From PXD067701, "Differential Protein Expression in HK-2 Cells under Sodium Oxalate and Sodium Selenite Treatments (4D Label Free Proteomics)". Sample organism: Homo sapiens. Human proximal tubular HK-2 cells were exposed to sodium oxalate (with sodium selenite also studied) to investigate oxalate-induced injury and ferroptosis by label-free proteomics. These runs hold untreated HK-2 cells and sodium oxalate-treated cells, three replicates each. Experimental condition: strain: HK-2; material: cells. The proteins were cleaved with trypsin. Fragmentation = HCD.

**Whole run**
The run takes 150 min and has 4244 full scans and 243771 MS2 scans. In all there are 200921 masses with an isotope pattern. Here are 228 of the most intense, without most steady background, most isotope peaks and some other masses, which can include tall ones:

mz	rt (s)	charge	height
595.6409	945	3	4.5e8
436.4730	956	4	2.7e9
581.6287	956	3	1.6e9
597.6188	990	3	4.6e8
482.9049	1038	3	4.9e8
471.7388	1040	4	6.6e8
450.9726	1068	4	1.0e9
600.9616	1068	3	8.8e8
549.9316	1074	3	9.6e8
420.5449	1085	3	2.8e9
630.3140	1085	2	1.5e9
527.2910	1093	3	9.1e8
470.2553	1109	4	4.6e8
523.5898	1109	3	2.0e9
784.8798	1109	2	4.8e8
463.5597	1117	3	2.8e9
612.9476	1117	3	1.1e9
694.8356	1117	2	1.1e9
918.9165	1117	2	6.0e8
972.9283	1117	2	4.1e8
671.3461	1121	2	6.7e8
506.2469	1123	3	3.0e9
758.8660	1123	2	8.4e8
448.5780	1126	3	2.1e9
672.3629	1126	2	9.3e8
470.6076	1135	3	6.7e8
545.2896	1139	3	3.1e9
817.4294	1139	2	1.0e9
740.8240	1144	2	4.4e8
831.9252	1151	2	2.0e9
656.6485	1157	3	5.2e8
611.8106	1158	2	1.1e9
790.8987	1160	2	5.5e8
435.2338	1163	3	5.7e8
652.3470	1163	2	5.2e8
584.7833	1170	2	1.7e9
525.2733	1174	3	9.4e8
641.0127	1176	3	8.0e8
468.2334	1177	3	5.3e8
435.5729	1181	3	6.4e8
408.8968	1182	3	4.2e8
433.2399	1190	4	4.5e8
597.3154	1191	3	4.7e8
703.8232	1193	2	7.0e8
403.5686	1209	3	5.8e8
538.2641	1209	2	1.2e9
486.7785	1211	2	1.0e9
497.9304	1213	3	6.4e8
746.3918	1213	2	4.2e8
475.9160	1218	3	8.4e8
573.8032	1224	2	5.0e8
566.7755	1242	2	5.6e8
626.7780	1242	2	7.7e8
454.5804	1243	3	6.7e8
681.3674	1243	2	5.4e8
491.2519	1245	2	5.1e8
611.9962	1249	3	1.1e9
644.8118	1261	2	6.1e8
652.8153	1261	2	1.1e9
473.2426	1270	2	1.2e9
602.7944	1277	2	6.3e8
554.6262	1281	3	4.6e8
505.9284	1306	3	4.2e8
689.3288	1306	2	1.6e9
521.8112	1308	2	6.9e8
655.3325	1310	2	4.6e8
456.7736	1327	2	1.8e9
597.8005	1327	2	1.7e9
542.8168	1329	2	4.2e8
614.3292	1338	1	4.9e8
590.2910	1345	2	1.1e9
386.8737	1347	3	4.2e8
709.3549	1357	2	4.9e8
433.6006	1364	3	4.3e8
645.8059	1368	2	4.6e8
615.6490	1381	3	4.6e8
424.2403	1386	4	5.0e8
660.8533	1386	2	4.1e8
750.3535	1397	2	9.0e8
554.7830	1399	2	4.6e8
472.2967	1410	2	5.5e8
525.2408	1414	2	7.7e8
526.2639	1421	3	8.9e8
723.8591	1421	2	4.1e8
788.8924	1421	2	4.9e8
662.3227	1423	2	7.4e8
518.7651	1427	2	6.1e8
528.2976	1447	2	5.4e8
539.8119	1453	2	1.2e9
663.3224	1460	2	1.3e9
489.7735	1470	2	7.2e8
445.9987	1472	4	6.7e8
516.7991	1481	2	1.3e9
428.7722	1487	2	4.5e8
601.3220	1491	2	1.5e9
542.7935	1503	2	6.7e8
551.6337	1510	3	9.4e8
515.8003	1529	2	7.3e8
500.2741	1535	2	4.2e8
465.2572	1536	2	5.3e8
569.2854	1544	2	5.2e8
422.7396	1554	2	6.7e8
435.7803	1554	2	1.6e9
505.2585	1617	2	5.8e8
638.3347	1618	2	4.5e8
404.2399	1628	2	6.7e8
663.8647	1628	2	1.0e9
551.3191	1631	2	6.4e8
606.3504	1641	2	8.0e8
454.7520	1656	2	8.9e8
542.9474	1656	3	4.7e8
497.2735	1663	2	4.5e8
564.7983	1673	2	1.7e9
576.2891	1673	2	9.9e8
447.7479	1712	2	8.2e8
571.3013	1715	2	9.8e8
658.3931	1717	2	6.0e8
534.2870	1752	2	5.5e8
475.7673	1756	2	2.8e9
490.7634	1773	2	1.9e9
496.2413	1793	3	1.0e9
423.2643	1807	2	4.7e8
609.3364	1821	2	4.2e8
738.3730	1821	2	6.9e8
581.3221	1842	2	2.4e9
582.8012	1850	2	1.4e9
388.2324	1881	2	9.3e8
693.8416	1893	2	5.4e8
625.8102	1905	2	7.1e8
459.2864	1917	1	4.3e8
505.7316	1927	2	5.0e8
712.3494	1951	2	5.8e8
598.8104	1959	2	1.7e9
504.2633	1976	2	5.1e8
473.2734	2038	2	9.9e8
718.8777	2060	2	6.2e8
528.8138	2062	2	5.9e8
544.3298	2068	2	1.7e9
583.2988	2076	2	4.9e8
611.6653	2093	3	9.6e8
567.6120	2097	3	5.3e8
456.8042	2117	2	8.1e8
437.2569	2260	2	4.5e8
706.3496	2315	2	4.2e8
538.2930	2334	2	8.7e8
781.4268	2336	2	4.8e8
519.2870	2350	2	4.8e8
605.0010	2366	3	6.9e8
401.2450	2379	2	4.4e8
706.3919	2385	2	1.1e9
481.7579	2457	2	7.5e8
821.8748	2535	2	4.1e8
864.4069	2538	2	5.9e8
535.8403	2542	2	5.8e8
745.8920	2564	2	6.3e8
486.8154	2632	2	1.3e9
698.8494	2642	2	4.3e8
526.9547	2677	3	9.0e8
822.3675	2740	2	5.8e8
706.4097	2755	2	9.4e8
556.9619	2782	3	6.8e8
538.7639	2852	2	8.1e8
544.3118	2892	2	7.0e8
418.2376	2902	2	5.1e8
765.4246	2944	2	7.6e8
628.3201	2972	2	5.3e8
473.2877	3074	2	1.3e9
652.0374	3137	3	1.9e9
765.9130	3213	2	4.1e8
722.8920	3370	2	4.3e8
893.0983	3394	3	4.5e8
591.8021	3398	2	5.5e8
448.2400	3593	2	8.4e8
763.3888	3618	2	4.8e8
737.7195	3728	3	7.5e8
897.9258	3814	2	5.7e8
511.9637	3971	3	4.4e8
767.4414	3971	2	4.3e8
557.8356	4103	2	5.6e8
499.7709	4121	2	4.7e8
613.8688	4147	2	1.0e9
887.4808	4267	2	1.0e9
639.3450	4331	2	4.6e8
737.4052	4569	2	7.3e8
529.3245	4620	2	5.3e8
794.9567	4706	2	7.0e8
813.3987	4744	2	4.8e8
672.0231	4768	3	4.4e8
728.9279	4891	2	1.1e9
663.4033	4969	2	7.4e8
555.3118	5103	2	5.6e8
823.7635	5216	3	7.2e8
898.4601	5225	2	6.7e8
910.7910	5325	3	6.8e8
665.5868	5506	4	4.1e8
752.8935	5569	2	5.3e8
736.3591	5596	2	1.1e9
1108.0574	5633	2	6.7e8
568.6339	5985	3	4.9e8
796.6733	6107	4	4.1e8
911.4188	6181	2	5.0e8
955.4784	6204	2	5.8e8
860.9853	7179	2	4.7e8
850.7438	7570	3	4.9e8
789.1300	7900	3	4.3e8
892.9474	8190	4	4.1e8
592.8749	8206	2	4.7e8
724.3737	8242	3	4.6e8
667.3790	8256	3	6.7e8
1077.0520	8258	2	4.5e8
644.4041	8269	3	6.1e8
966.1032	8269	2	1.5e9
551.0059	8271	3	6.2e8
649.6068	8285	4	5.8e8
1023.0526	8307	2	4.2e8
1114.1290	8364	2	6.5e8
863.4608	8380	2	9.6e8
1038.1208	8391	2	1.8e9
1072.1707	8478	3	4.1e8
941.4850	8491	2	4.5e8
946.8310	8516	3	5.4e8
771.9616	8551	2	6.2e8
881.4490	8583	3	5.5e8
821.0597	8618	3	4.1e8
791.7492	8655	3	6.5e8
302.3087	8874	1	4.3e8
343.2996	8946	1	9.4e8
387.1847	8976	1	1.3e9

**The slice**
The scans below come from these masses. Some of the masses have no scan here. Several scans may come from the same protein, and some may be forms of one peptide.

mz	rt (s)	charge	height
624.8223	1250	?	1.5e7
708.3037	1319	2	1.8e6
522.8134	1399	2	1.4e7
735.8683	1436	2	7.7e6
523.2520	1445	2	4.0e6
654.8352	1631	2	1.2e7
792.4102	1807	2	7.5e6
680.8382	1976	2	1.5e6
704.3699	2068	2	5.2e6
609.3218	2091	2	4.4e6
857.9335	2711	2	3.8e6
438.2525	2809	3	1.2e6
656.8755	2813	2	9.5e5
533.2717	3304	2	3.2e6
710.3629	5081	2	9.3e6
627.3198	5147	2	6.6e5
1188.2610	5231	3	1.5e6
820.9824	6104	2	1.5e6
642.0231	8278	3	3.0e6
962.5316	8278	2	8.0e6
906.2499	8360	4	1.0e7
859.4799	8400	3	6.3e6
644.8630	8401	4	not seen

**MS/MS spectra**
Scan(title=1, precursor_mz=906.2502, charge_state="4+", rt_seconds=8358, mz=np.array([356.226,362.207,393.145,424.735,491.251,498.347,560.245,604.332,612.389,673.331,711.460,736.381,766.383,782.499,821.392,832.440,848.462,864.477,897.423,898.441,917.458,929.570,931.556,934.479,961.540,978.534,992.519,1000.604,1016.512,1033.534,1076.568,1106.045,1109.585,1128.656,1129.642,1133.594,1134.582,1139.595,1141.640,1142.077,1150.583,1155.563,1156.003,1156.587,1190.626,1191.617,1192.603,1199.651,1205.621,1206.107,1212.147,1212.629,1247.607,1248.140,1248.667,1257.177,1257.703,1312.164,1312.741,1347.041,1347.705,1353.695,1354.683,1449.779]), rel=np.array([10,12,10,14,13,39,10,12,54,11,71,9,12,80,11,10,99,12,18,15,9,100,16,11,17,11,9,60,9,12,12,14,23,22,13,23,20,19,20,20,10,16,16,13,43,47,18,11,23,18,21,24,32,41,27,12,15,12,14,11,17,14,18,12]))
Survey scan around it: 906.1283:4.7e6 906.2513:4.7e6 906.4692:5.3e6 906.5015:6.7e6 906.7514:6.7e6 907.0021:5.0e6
Ranking:
#1 VIGTLEEVHMPQN[Deamidated]GINHPGITALAQAFAVNPLLR: 70%
#2 VIGTLEEVHMPQNGIN[Deamidated]HPGITALAQAFAVNPLLR: 15%
These differ only in where the modification sits.
Protein: Ran GTPase-activating protein 1 (RANGAP1, P46060)
Peak assignments (best match): 356.226 (y(6)++), 498.347 (y(4)), 612.389 (y(5)), 711.460 (y(6)), 782.499 (y(7)), 929.570 (y(8)), 978.534 (b(9)), 1000.604 (y(9)), 1109.585 (b(10)), 1128.656 (y(10)), 1199.651 (y(23)-H2O++), 1212.147 (b(23)++), 1248.667 (y(24)-NH3++), 1257.177 (y(24)++)

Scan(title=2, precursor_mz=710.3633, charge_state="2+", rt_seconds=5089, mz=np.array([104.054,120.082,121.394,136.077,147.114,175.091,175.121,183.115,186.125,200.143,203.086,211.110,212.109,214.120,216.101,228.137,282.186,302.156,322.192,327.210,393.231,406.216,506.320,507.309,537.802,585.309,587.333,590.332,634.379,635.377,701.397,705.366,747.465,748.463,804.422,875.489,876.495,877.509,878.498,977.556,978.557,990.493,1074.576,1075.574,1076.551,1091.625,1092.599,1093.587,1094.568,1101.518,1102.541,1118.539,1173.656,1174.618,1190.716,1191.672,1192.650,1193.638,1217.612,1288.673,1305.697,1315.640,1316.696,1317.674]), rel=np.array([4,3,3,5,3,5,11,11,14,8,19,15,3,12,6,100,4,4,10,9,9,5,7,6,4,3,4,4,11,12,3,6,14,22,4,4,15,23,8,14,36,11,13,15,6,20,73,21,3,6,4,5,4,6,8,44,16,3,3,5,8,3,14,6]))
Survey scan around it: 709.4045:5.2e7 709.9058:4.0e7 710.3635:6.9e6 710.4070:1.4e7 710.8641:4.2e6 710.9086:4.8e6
Ranking:
#1 MAVQDAVDALMQK: 90%
Protein: Ran GTPase-activating protein 1 (RANGAP1, P46060)
Peak assignments: 104.054 (immonium M), 147.114 (y(1)), 175.091 (a(2)), 203.086 (b(2)), 302.156 (b(3)), 406.216 (y(3)), 590.332 (y(5)), 705.366 (y(6)), 804.422 (y(7)), 875.489 (y(8)), 990.493 (y(9)), 1101.518 (y(10)-NH3), 1118.539 (y(10)), 1217.612 (y(11)), 1288.673 (y(12))

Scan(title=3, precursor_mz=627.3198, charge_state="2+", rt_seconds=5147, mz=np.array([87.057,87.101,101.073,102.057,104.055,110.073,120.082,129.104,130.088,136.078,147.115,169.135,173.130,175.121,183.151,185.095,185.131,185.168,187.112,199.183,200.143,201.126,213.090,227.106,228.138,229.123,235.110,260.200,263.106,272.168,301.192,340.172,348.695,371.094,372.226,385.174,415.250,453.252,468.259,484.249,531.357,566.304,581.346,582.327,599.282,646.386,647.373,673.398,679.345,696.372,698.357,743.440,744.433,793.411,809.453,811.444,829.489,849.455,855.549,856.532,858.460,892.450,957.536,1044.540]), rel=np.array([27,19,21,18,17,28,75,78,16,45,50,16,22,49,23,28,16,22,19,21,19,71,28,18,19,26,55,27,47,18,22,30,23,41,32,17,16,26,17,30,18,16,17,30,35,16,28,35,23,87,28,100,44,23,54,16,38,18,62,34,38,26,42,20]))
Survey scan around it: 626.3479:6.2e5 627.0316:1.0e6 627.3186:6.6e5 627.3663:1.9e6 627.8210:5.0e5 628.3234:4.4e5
Ranking:
#1 DFVNMMLGK[Carbamyl]R: 40%
Protein: Allograft inflammatory factor 1-like (AIF1L, Q9BQI0), if the peptide is right
Peak assignments: 87.057 (immonium N), 104.055 (immonium M), 120.082 (immonium F), 175.121 (y(1)), 235.110 (a(2)), 263.106 (b(2)), 647.373 (y(5)), 892.450 (y(7))

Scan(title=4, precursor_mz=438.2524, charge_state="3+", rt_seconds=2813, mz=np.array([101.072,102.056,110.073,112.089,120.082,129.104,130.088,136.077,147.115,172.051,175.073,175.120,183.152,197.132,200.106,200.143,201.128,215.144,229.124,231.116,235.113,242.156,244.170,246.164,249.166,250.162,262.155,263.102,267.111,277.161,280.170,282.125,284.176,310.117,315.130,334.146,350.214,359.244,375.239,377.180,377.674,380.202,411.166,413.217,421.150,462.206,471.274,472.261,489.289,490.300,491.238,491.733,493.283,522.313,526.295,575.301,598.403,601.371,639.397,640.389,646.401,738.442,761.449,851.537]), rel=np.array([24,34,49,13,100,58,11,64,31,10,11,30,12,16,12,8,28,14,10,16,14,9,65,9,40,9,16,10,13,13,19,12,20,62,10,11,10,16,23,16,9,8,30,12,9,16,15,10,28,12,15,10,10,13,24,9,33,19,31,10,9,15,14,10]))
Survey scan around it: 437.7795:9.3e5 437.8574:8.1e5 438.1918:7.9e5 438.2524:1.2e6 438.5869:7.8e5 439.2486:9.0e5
Ranking:
#1 FDAQIVIIEHK: 99%
Protein: Eukaryotic peptide chain release factor GTP-binding subunit ERF3A (GSPT1, P15170)
Peak assignments: 101.072 (immonium Q), 102.056 (immonium E), 110.073 (immonium H), 120.082 (immonium F), 129.104 (y(1)-H2O), 130.088 (y(1)-NH3), 147.115 (y(1)), 263.102 (b(2)), 284.176 (y(2)), 315.130 (int. DAQ), 334.146 (b(3)), 413.217 (y(3)), 462.206 (b(4)), 490.300 (y(8)++), 493.283 (int. IIEH), 526.295 (y(4)), 575.301 (b(10)-NH3++), 738.442 (y(6)), 851.537 (y(7))

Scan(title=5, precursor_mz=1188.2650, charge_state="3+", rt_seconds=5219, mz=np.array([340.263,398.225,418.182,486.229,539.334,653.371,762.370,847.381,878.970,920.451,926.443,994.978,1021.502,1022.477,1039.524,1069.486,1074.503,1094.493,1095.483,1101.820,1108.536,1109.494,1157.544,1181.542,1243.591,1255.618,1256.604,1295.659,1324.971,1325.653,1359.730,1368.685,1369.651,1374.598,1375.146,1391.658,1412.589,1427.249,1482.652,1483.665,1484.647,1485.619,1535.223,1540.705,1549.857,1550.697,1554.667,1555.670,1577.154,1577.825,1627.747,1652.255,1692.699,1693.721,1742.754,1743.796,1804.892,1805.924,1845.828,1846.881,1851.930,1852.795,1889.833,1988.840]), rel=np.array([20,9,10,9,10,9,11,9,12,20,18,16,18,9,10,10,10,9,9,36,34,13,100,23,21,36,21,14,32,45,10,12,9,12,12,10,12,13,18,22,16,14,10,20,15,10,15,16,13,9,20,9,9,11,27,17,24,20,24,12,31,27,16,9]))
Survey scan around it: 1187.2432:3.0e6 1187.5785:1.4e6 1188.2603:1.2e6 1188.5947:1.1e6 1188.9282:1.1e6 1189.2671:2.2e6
Ranking:
#1 LLLASTSEVYGDPEVHPQSEDYWGHVNPIGPR: 90%
Protein: UDP-glucuronic acid decarboxylase 1 (UXS1, Q8NBZ7)
Peak assignments: 340.263 (b(3)), 539.334 (y(5)), 653.371 (y(6)), 926.443 (y(16)++), 994.978 (y(17)++), 1157.544 (y(20)++), 1243.591 (y(22)++), 1295.659 (y(11)), 1482.652 (y(26)++)

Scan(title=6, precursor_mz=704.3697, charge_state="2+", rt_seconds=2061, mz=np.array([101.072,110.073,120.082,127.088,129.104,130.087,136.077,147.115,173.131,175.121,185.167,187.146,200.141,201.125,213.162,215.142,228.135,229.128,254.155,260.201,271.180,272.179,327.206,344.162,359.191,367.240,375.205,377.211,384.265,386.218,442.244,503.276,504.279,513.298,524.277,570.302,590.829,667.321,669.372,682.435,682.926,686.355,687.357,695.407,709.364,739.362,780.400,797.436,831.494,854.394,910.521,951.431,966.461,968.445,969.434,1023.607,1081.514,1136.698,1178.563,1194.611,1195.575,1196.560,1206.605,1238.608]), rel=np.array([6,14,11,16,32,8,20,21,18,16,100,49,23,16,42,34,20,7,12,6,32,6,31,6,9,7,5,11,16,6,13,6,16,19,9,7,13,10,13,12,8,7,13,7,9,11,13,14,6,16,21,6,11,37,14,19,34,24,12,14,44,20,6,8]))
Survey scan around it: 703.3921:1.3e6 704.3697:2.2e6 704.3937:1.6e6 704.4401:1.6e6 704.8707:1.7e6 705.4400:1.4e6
Ranking:
#1 VINLNDNTFTEK: 99%
Protein: Ran GTPase-activating protein 1 (RANGAP1, P46060)
Peak assignments: 120.082 (immonium F), 129.104 (y(1)-H2O), 130.087 (y(1)-NH3), 147.115 (y(1)), 185.167 (a(2)), 213.162 (b(2)), 327.206 (b(3)), 359.191 (y(3)-H2O), 377.211 (y(3)), 524.277 (y(4)), 669.372 (b(6)), 739.362 (y(6)), 854.394 (y(7)), 951.431 (y(8)-NH3), 968.445 (y(8)), 1081.514 (y(9)), 1178.563 (y(10)-NH3), 1195.575 (y(10))

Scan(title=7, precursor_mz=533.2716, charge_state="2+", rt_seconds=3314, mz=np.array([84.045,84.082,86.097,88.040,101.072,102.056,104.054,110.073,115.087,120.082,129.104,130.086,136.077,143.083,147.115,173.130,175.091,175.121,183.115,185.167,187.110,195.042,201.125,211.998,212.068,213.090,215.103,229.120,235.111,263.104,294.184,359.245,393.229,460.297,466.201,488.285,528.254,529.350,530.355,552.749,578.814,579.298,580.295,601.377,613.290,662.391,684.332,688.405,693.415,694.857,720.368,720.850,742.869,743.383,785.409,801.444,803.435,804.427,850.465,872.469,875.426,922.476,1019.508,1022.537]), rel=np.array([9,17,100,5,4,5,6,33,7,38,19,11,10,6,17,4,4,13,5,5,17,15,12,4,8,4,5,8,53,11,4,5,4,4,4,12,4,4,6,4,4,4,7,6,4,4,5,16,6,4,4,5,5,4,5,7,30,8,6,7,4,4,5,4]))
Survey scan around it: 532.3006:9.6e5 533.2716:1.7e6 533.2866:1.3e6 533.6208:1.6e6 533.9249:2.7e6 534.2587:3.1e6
Ranking:
#1 DFDSLEALR: 99%
Protein: Ran GTPase-activating protein 1 (RANGAP1, P46060)
Peak assignments: 84.045 (immonium E-H2O), 86.097 (immonium L/I), 88.040 (a(1)), 102.056 (immonium E), 120.082 (immonium F), 173.130 (int. SL-CO), 175.121 (y(1)), 183.115 (int. SL-H2O), 201.125 (int. SL), 235.111 (a(2)), 263.104 (b(2)), 359.245 (y(3)), 488.285 (y(4)), 601.377 (y(5)), 688.405 (y(6)), 803.435 (y(7))

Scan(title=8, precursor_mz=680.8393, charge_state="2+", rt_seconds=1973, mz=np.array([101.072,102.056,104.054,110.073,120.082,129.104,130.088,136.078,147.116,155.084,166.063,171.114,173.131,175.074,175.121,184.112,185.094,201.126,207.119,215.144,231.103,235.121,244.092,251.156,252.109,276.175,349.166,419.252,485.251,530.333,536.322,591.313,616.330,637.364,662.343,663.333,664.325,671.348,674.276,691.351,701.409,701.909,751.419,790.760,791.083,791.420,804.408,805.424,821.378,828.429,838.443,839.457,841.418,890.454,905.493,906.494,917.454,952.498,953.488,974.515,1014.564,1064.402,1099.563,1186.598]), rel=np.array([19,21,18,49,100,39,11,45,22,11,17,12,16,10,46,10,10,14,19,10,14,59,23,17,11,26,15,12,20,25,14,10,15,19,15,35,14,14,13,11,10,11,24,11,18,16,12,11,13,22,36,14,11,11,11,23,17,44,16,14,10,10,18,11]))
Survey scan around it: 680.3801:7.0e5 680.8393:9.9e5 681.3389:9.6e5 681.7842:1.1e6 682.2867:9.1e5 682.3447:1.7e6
Ranking:
#1 SSSFNSNTFLTR: 99%
Protein: Ran GTPase-activating protein 1 (RANGAP1, P46060)
Peak assignments: 120.082 (immonium F), 175.074 (b(2)), 175.121 (y(1)), 244.092 (b(3)-H2O), 276.175 (y(2)), 536.322 (y(4)), 637.364 (y(5)), 751.419 (y(6)), 838.443 (y(7)), 952.498 (y(8)), 1099.563 (y(9)), 1186.598 (y(10))

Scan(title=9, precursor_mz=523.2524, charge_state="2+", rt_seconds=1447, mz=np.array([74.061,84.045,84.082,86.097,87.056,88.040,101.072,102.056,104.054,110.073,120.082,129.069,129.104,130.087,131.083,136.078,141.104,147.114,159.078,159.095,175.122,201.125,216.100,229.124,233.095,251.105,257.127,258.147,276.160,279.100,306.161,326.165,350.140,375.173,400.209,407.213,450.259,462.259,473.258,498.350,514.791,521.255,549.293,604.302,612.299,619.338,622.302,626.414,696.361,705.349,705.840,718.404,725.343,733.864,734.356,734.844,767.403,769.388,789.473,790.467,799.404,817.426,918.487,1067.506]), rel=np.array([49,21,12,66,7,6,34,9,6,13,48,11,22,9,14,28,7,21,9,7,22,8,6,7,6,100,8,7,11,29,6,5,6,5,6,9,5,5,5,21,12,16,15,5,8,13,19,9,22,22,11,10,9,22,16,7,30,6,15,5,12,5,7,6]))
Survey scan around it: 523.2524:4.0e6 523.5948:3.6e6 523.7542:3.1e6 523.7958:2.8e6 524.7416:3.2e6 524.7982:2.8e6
Ranking:
#1 DYAFSSVEK: 99%
Protein: Prenylcysteine oxidase 1 (PCYOX1, Q9UHG3)
Peak assignments: 84.045 (immonium E-H2O), 84.082 (immonium K-NH3), 88.040 (a(1)), 102.056 (immonium E), 120.082 (immonium F), 129.104 (y(1)-H2O), 130.087 (y(1)-NH3), 136.078 (immonium Y), 147.114 (y(1)), 251.105 (a(2)), 258.147 (y(2)-H2O), 276.160 (y(2)), 279.100 (b(2)), 350.140 (b(3)), 462.259 (y(4)), 549.293 (y(5)), 696.361 (y(6)), 767.403 (y(7))

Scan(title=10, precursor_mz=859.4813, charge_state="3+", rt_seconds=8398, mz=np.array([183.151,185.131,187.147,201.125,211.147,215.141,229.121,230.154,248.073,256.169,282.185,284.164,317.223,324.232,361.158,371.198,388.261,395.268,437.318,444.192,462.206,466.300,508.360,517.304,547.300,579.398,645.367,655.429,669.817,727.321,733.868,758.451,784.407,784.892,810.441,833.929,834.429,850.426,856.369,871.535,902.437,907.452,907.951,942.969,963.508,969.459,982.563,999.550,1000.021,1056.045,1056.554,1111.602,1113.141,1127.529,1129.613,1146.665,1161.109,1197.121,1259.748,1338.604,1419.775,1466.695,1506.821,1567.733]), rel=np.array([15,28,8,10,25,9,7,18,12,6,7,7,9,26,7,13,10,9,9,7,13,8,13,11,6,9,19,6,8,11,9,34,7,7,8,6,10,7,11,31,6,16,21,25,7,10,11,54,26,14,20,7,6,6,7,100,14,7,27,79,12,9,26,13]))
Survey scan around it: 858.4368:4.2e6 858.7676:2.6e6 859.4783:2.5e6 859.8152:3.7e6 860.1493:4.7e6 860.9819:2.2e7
Ranking:
#1 ALAPLLLAFVTKPNSALESC[Carbamidomethyl]SFAR: 99%
Protein: Ran GTPase-activating protein 1 (RANGAP1, P46060)
Peak assignments: 185.131 (b(2)), 256.169 (b(3)), 324.232 (int. PLL), 395.268 (int. LAPL), 466.300 (b(5)), 669.817 (y(12)++), 727.321 (y(6)), 733.868 (y(13)++), 833.929 (y(15)++), 834.429 (y(15)++ 13C), 856.369 (y(7)), 907.452 (y(16)++), 907.951 (y(16)++ 13C), 942.969 (y(17)++), 969.459 (y(8)), 1056.045 (y(19)++), 1056.554 (y(19)++ 13C), 1127.529 (y(10)), 1161.109 (y(21)++), 1338.604 (y(12)), 1466.695 (y(13)), 1567.733 (y(14))

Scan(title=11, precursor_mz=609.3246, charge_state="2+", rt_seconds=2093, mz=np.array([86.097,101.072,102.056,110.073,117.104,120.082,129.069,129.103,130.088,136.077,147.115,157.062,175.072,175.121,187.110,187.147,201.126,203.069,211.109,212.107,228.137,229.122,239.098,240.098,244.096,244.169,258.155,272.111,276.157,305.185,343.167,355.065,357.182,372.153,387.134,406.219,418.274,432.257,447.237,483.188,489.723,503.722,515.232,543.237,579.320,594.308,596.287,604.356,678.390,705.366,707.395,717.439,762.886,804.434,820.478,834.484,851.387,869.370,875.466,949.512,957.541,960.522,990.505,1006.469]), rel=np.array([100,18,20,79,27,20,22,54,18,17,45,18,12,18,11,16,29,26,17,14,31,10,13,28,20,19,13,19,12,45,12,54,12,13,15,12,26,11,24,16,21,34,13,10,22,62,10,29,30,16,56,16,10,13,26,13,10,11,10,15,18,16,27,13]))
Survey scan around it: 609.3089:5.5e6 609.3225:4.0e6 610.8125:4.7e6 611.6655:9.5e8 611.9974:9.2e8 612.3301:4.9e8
Compared with scan 2, the neutral mass is about 202.08 Da lighter. Recurring here: that scan's y(1), y(3), y(6), y(7) and y(9).
Ranking:
#1 VQDAVDALMQK: 99%
Protein: Ran GTPase-activating protein 1 (RANGAP1, P46060)
Peak assignments: 86.097 (immonium L/I), 101.072 (immonium Q), 129.103 (y(1)-H2O), 130.088 (y(1)-NH3), 147.115 (y(1)), 211.109 (b(2)-NH3), 228.137 (b(2)), 343.167 (b(3)), 357.182 (int. AVDA), 406.219 (y(3)), 705.366 (y(6)), 804.434 (y(7)), 875.466 (y(8)), 990.505 (y(9))

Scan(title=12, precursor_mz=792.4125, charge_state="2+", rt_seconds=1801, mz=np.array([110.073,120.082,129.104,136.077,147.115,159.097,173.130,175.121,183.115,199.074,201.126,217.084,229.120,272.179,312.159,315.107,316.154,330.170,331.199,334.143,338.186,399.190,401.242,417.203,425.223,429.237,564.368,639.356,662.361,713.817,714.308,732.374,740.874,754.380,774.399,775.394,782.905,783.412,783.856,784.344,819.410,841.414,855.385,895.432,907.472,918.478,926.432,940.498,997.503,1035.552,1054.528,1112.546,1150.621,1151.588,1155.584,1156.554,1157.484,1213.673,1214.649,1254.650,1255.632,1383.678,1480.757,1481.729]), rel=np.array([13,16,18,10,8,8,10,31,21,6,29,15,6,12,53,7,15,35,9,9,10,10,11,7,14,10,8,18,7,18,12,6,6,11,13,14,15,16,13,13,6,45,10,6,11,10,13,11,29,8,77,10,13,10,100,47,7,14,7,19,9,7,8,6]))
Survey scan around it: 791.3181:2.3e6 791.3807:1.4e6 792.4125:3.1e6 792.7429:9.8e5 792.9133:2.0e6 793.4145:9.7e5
Ranking:
#1 ISEVTGGVSDTISYR: 99%
Protein: Allograft inflammatory factor 1-like (AIF1L, Q9BQI0)
Peak assignments: 136.077 (immonium Y), 173.130 (a(2)), 175.121 (y(1)), 183.115 (b(2)-H2O), 199.074 (int. SE-H2O), 201.126 (b(2)), 217.084 (int. SE), 229.120 (int. EV), 312.159 (b(3)-H2O), 316.154 (int. SEV), 330.170 (b(3)), 338.186 (y(2)), 401.242 (a(4)), 417.203 (int. SEVT), 425.223 (y(3)), 429.237 (b(4)), 639.356 (y(5)), 754.380 (y(6)), 783.412 (prec-H2O++), 841.414 (y(7)), 940.498 (y(8)), 997.503 (y(9)), 1054.528 (y(10)), 1155.584 (y(11)), 1254.650 (y(12)), 1383.678 (y(13))

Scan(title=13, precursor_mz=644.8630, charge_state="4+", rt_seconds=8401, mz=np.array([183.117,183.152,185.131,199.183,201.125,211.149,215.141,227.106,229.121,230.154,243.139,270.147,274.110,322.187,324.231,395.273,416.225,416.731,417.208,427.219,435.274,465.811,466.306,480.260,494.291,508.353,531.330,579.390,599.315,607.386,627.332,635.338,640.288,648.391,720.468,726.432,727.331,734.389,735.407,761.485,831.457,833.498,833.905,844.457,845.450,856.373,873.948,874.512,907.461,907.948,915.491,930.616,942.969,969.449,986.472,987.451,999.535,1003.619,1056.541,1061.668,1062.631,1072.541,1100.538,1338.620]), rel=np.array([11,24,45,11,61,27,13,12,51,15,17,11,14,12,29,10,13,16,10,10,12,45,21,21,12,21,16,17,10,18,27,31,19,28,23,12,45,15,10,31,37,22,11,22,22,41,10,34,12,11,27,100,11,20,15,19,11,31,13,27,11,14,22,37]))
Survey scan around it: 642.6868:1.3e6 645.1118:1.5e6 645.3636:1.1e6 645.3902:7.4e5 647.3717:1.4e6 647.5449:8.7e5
The same neutral mass as scan 10, in a different charge state and at about the same time. The peaks in common include that scan's b(2), b(5), y(6), y(7), y(8), y(12), y(16)++ and y(17)++.
Ranking:
#1 ALAPLLLAFVTKPNSALESC[Carbamidomethyl]SFAR: 99%
Protein: Ran GTPase-activating protein 1 (RANGAP1, P46060)
Peak assignments: 185.131 (b(2)), 324.231 (int. PLL), 466.306 (b(5)), 480.260 (y(4)), 508.353 (int. PLLLA), 579.390 (b(6)), 640.288 (y(5)), 727.331 (y(6)), 833.905 (y(15)++), 856.373 (y(7)), 907.461 (y(16)++), 942.969 (y(17)++), 969.449 (y(8)), 999.535 (y(18)++), 1338.620 (y(12))

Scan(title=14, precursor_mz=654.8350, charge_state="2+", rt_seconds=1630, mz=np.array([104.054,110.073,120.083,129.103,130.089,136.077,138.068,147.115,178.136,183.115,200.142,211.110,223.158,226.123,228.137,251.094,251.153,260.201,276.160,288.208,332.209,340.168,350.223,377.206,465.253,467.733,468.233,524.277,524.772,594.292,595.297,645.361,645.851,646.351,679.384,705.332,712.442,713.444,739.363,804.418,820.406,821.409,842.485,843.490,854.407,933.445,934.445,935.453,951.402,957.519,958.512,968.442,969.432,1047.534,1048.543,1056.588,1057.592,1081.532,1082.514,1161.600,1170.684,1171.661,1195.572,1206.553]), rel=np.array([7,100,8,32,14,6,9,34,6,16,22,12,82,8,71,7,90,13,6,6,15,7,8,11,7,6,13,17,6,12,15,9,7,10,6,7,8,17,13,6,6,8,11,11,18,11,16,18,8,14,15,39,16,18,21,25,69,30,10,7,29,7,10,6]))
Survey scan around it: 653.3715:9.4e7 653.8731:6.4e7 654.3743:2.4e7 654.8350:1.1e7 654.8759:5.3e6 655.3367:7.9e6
Relative to scan 6, the neutral mass is about 99.07 Da lighter. Recurring here: scan 6's y(1), y(3), y(4), y(6), y(8), y(9) and y(10). Shifted by that mass: scan 6's b(3) to 228.137 (b(2) here).
Ranking:
#1 INLNDNTFTEK: 99%
Protein: Ran GTPase-activating protein 1 (RANGAP1, P46060)
Peak assignments: 120.083 (immonium F), 129.103 (y(1)-H2O), 130.089 (y(1)-NH3), 147.115 (y(1)), 200.142 (a(2)), 211.110 (b(2)-NH3), 228.137 (b(2)), 276.160 (y(2)), 377.206 (y(3)), 524.277 (y(4)), 739.363 (y(6)), 968.442 (y(8)), 1081.532 (y(9)), 1195.572 (y(10))

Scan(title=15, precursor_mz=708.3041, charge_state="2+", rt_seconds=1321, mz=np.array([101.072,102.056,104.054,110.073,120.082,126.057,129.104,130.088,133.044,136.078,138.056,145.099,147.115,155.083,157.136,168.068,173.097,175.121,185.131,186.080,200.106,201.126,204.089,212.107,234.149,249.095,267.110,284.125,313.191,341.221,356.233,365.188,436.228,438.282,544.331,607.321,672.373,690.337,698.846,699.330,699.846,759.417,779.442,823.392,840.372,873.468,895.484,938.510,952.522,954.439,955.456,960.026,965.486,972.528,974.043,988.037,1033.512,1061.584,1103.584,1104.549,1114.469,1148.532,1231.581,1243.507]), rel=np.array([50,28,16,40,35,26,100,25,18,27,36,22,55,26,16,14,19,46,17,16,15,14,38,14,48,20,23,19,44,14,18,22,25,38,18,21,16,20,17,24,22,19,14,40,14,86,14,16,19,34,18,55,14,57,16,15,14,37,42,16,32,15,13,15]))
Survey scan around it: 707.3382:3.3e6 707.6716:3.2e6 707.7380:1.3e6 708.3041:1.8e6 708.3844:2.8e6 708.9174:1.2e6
Ranking:
#1 ATEC[Carbamidomethyl]MC[Carbamidomethyl]NLAMSK: 99%
Protein: Protein unc-45 homolog A (UNC45A, Q9H3U1)
Peak assignments: 102.056 (immonium E), 104.054 (immonium M), 129.104 (y(1)-H2O), 130.088 (y(1)-NH3), 133.044 (immonium C(cam)), 145.099 (a(2)), 147.115 (y(1)), 155.083 (b(2)-H2O), 173.097 (b(2)), 234.149 (y(2)), 284.125 (b(3)-H2O), 365.188 (y(3)), 436.228 (y(4)), 823.392 (y(7)), 954.439 (y(8)), 1114.469 (y(9)), 1243.507 (y(10))

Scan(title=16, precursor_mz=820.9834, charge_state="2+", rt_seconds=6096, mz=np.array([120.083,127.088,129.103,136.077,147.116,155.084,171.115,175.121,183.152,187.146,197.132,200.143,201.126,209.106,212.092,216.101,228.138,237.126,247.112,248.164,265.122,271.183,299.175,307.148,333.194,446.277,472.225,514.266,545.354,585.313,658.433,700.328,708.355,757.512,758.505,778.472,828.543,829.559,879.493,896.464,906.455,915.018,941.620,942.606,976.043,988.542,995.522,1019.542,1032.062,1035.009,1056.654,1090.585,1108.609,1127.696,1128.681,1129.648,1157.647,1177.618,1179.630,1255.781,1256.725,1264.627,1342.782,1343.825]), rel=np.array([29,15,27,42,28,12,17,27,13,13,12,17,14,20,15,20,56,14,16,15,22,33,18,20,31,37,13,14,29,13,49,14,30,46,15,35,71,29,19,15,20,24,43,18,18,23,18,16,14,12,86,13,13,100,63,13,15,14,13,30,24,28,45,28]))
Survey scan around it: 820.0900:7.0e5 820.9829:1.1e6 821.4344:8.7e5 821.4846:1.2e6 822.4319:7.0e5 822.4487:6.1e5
Ranking:
#1 IGGASQADLAVLVISAR: 99%
Protein: Eukaryotic peptide chain release factor GTP-binding subunit ERF3A (GSPT1, P15170) (or a close relative)
Peak assignments: 171.115 (b(2)), 175.121 (y(1)), 200.143 (a(3)), 216.101 (int. GAS), 228.138 (b(3)), 299.175 (b(4)), 333.194 (y(3)), 446.277 (y(4)), 514.266 (b(6)), 545.354 (y(5)), 585.313 (b(7)), 658.433 (y(6)), 700.328 (b(8)), 757.512 (y(7)), 828.543 (y(8)), 941.620 (y(9)), 1056.654 (y(10)), 1127.696 (y(11)), 1342.782 (y(13))

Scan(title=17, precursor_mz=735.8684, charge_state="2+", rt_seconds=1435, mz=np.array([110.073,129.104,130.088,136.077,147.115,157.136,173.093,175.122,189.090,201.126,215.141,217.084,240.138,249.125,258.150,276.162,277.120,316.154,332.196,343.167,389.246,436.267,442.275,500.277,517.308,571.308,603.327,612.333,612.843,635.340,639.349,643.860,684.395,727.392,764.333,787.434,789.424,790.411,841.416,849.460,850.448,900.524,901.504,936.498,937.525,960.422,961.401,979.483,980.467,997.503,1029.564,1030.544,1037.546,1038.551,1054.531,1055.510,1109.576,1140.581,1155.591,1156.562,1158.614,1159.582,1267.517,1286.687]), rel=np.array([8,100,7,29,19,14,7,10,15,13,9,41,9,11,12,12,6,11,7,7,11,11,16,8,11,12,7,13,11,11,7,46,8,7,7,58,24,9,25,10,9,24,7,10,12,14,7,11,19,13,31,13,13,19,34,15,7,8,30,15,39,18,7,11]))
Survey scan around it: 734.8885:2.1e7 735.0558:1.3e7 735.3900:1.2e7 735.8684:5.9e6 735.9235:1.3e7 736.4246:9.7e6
Relative to scan 12, the neutral mass is about 113.09 Da lighter. The peaks in common include scan 12's y(1), y(5), y(7), y(9), y(10) and y(11). Moved by the same mass: that scan's b(3) to 217.084 (b(2) here), b(4) to 316.154 (b(3) here).
Ranking:
#1 SEVTGGVSDTISYR: 99%
Protein: Allograft inflammatory factor 1-like (AIF1L, Q9BQI0)
Peak assignments: 136.077 (immonium Y), 175.122 (y(1)), 189.090 (a(2)), 217.084 (b(2)), 240.138 (int. VTG-H2O), 258.150 (int. VTG), 316.154 (b(3)), 639.349 (y(5)), 841.416 (y(7)), 979.483 (y(9)-H2O), 980.467 (y(9)-NH3), 997.503 (y(9)), 1054.531 (y(10)), 1155.591 (y(11))

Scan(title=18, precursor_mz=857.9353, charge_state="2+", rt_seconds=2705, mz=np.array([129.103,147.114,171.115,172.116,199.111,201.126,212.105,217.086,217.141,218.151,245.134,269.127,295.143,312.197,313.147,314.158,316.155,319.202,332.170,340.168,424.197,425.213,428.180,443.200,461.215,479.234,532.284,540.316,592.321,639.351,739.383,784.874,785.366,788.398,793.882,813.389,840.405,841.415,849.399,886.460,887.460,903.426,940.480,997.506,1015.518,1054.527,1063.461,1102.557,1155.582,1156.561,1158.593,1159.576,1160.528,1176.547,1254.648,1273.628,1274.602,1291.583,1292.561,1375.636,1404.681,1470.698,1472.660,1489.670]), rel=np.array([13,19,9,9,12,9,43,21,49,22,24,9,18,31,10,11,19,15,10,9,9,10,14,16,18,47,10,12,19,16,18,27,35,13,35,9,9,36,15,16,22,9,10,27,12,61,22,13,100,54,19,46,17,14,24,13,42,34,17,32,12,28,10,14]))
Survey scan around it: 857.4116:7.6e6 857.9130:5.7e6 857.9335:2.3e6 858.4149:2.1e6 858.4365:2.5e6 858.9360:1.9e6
Against scan 12, this peptide measures about 131.05 Da heavier. Shared peaks include scan 12's y(3), y(5), y(7), y(8), y(9), y(10), y(11) and y(12). Moved by the same mass: that scan's b(2) to 332.170 (b(3) here), b(3) to 461.215 (b(4) here).
Ranking:
#1 MISEVTGGVSDTISYR: 99%
Protein: Allograft inflammatory factor 1-like (AIF1L, Q9BQI0)
Peak assignments: 217.141 (a(2)), 245.134 (b(2)), 314.158 (b(3)-H2O), 316.155 (int. SEV), 332.170 (b(3)), 425.213 (y(3)), 443.200 (b(4)-H2O), 461.215 (b(4)), 639.351 (y(5)), 841.415 (y(7)), 849.399 (prec-NH3++), 940.480 (y(8)), 997.506 (y(9)), 1054.527 (y(10)), 1155.582 (y(11)), 1254.648 (y(12)), 1470.698 (y(14))

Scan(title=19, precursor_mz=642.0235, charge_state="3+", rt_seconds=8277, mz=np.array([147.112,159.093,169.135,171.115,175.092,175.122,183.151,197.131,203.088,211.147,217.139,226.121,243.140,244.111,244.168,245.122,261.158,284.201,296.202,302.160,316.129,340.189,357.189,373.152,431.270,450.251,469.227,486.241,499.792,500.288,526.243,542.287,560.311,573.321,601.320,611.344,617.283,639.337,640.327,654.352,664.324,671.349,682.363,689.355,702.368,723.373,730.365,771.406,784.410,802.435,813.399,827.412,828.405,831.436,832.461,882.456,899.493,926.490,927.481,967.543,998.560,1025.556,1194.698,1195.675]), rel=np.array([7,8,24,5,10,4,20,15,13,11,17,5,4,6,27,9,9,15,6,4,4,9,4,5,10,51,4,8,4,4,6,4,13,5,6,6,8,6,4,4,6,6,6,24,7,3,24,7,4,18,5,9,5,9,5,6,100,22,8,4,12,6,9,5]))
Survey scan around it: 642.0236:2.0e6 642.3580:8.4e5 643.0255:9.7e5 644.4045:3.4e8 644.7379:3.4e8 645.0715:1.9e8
Ranking:
#1 LMLGWEPVVPLEEGLNK: 99%
Protein: UDP-glucuronic acid decarboxylase 1 (UXS1, Q8NBZ7)
Peak assignments: 147.112 (y(1)), 159.093 (immonium W), 169.135 (int. PV-CO), 171.115 (int. LG), 183.151 (int. PL-CO), 197.131 (int. PV), 211.147 (int. PL), 217.139 (a(2)), 244.111 (int. GW), 261.158 (y(2)), 296.202 (int. PVV), 340.189 (int. PLE), 373.152 (int. GWE), 431.270 (y(4)), 450.251 (y(8)++), 486.241 (int. LGWE), 499.792 (y(9)++), 560.311 (y(5)), 601.320 (b(5)), 639.337 (int. PLEEGL), 671.349 (y(6)-H2O), 689.355 (y(6)), 702.368 (a(6)), 730.365 (b(6)), 802.435 (y(7)), 827.412 (b(7)), 882.456 (y(8)-NH3), 899.493 (y(8)), 926.490 (b(8)), 998.560 (y(9)), 1025.556 (b(9)), 1194.698 (y(11))

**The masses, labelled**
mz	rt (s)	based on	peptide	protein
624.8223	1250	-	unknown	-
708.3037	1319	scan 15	ATEC[Carbamidomethyl]MC[Carbamidomethyl]NLAMSK	UNC45A
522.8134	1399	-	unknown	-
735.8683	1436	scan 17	SEVTGGVSDTISYR	AIF1L
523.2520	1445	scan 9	DYAFSSVEK	PCYOX1
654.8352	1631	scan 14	INLNDNTFTEK	RANGAP1
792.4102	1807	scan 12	ISEVTGGVSDTISYR	AIF1L
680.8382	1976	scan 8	SSSFNSNTFLTR	RANGAP1
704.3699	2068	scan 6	VINLNDNTFTEK	RANGAP1
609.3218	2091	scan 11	VQDAVDALMQK	RANGAP1
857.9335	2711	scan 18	MISEVTGGVSDTISYR	AIF1L
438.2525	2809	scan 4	FDAQIVIIEHK	GSPT1
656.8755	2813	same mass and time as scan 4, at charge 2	FDAQIVIIEHK	GSPT1
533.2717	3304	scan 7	DFDSLEALR	RANGAP1
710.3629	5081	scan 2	MAVQDAVDALMQK	RANGAP1
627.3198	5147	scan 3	DFVNMMLGK[Carbamyl]R (only a guess)	AIF1L, if the peptide is right
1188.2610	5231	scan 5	LLLASTSEVYGDPEVHPQSEDYWGHVNPIGPR	UXS1
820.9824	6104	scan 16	IGGASQADLAVLVISAR	GSPT1 (or a close relative)
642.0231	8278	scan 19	LMLGWEPVVPLEEGLNK	UXS1
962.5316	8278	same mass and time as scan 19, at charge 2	LMLGWEPVVPLEEGLNK	UXS1
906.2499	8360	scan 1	VIGTLEEVHMPQN[Deamidated]GINHPGITALAQAFAVNPLLR (site uncertain)	RANGAP1
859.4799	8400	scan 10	ALAPLLLAFVTKPNSALESC[Carbamidomethyl]SFAR	RANGAP1
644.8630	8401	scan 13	ALAPLLLAFVTKPNSALESC[Carbamidomethyl]SFAR	RANGAP1

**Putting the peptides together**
- Scans 1, 2, 6, 7, 8, 10, 11, 13 and 14: 8 peptides of Ran GTPase-activating protein 1 (RANGAP1, P46060). These scans cover residues 47-55, 206-251, 488-500, 504-515 and 554-577 of its 587 residues.
- Scans 4 and 16: 2 peptides of Eukaryotic peptide chain release factor GTP-binding subunit ERF3A (GSPT1, P15170). These scans cover residues 170-186 and 393-403 of its 499 residues. 1 of the peptides could also come from a close relative.
- Scans 5 and 19: 2 peptides of UDP-glucuronic acid decarboxylase 1 (UXS1, Q8NBZ7). These scans cover residues 197-228 and 370-386 of its 420 residues.
- Scans 12, 17 and 18: 3 peptides of Allograft inflammatory factor 1-like (AIF1L, Q9BQI0). These scans cover residues 91-106 of its 150 residues. Scan 3 may belong here too.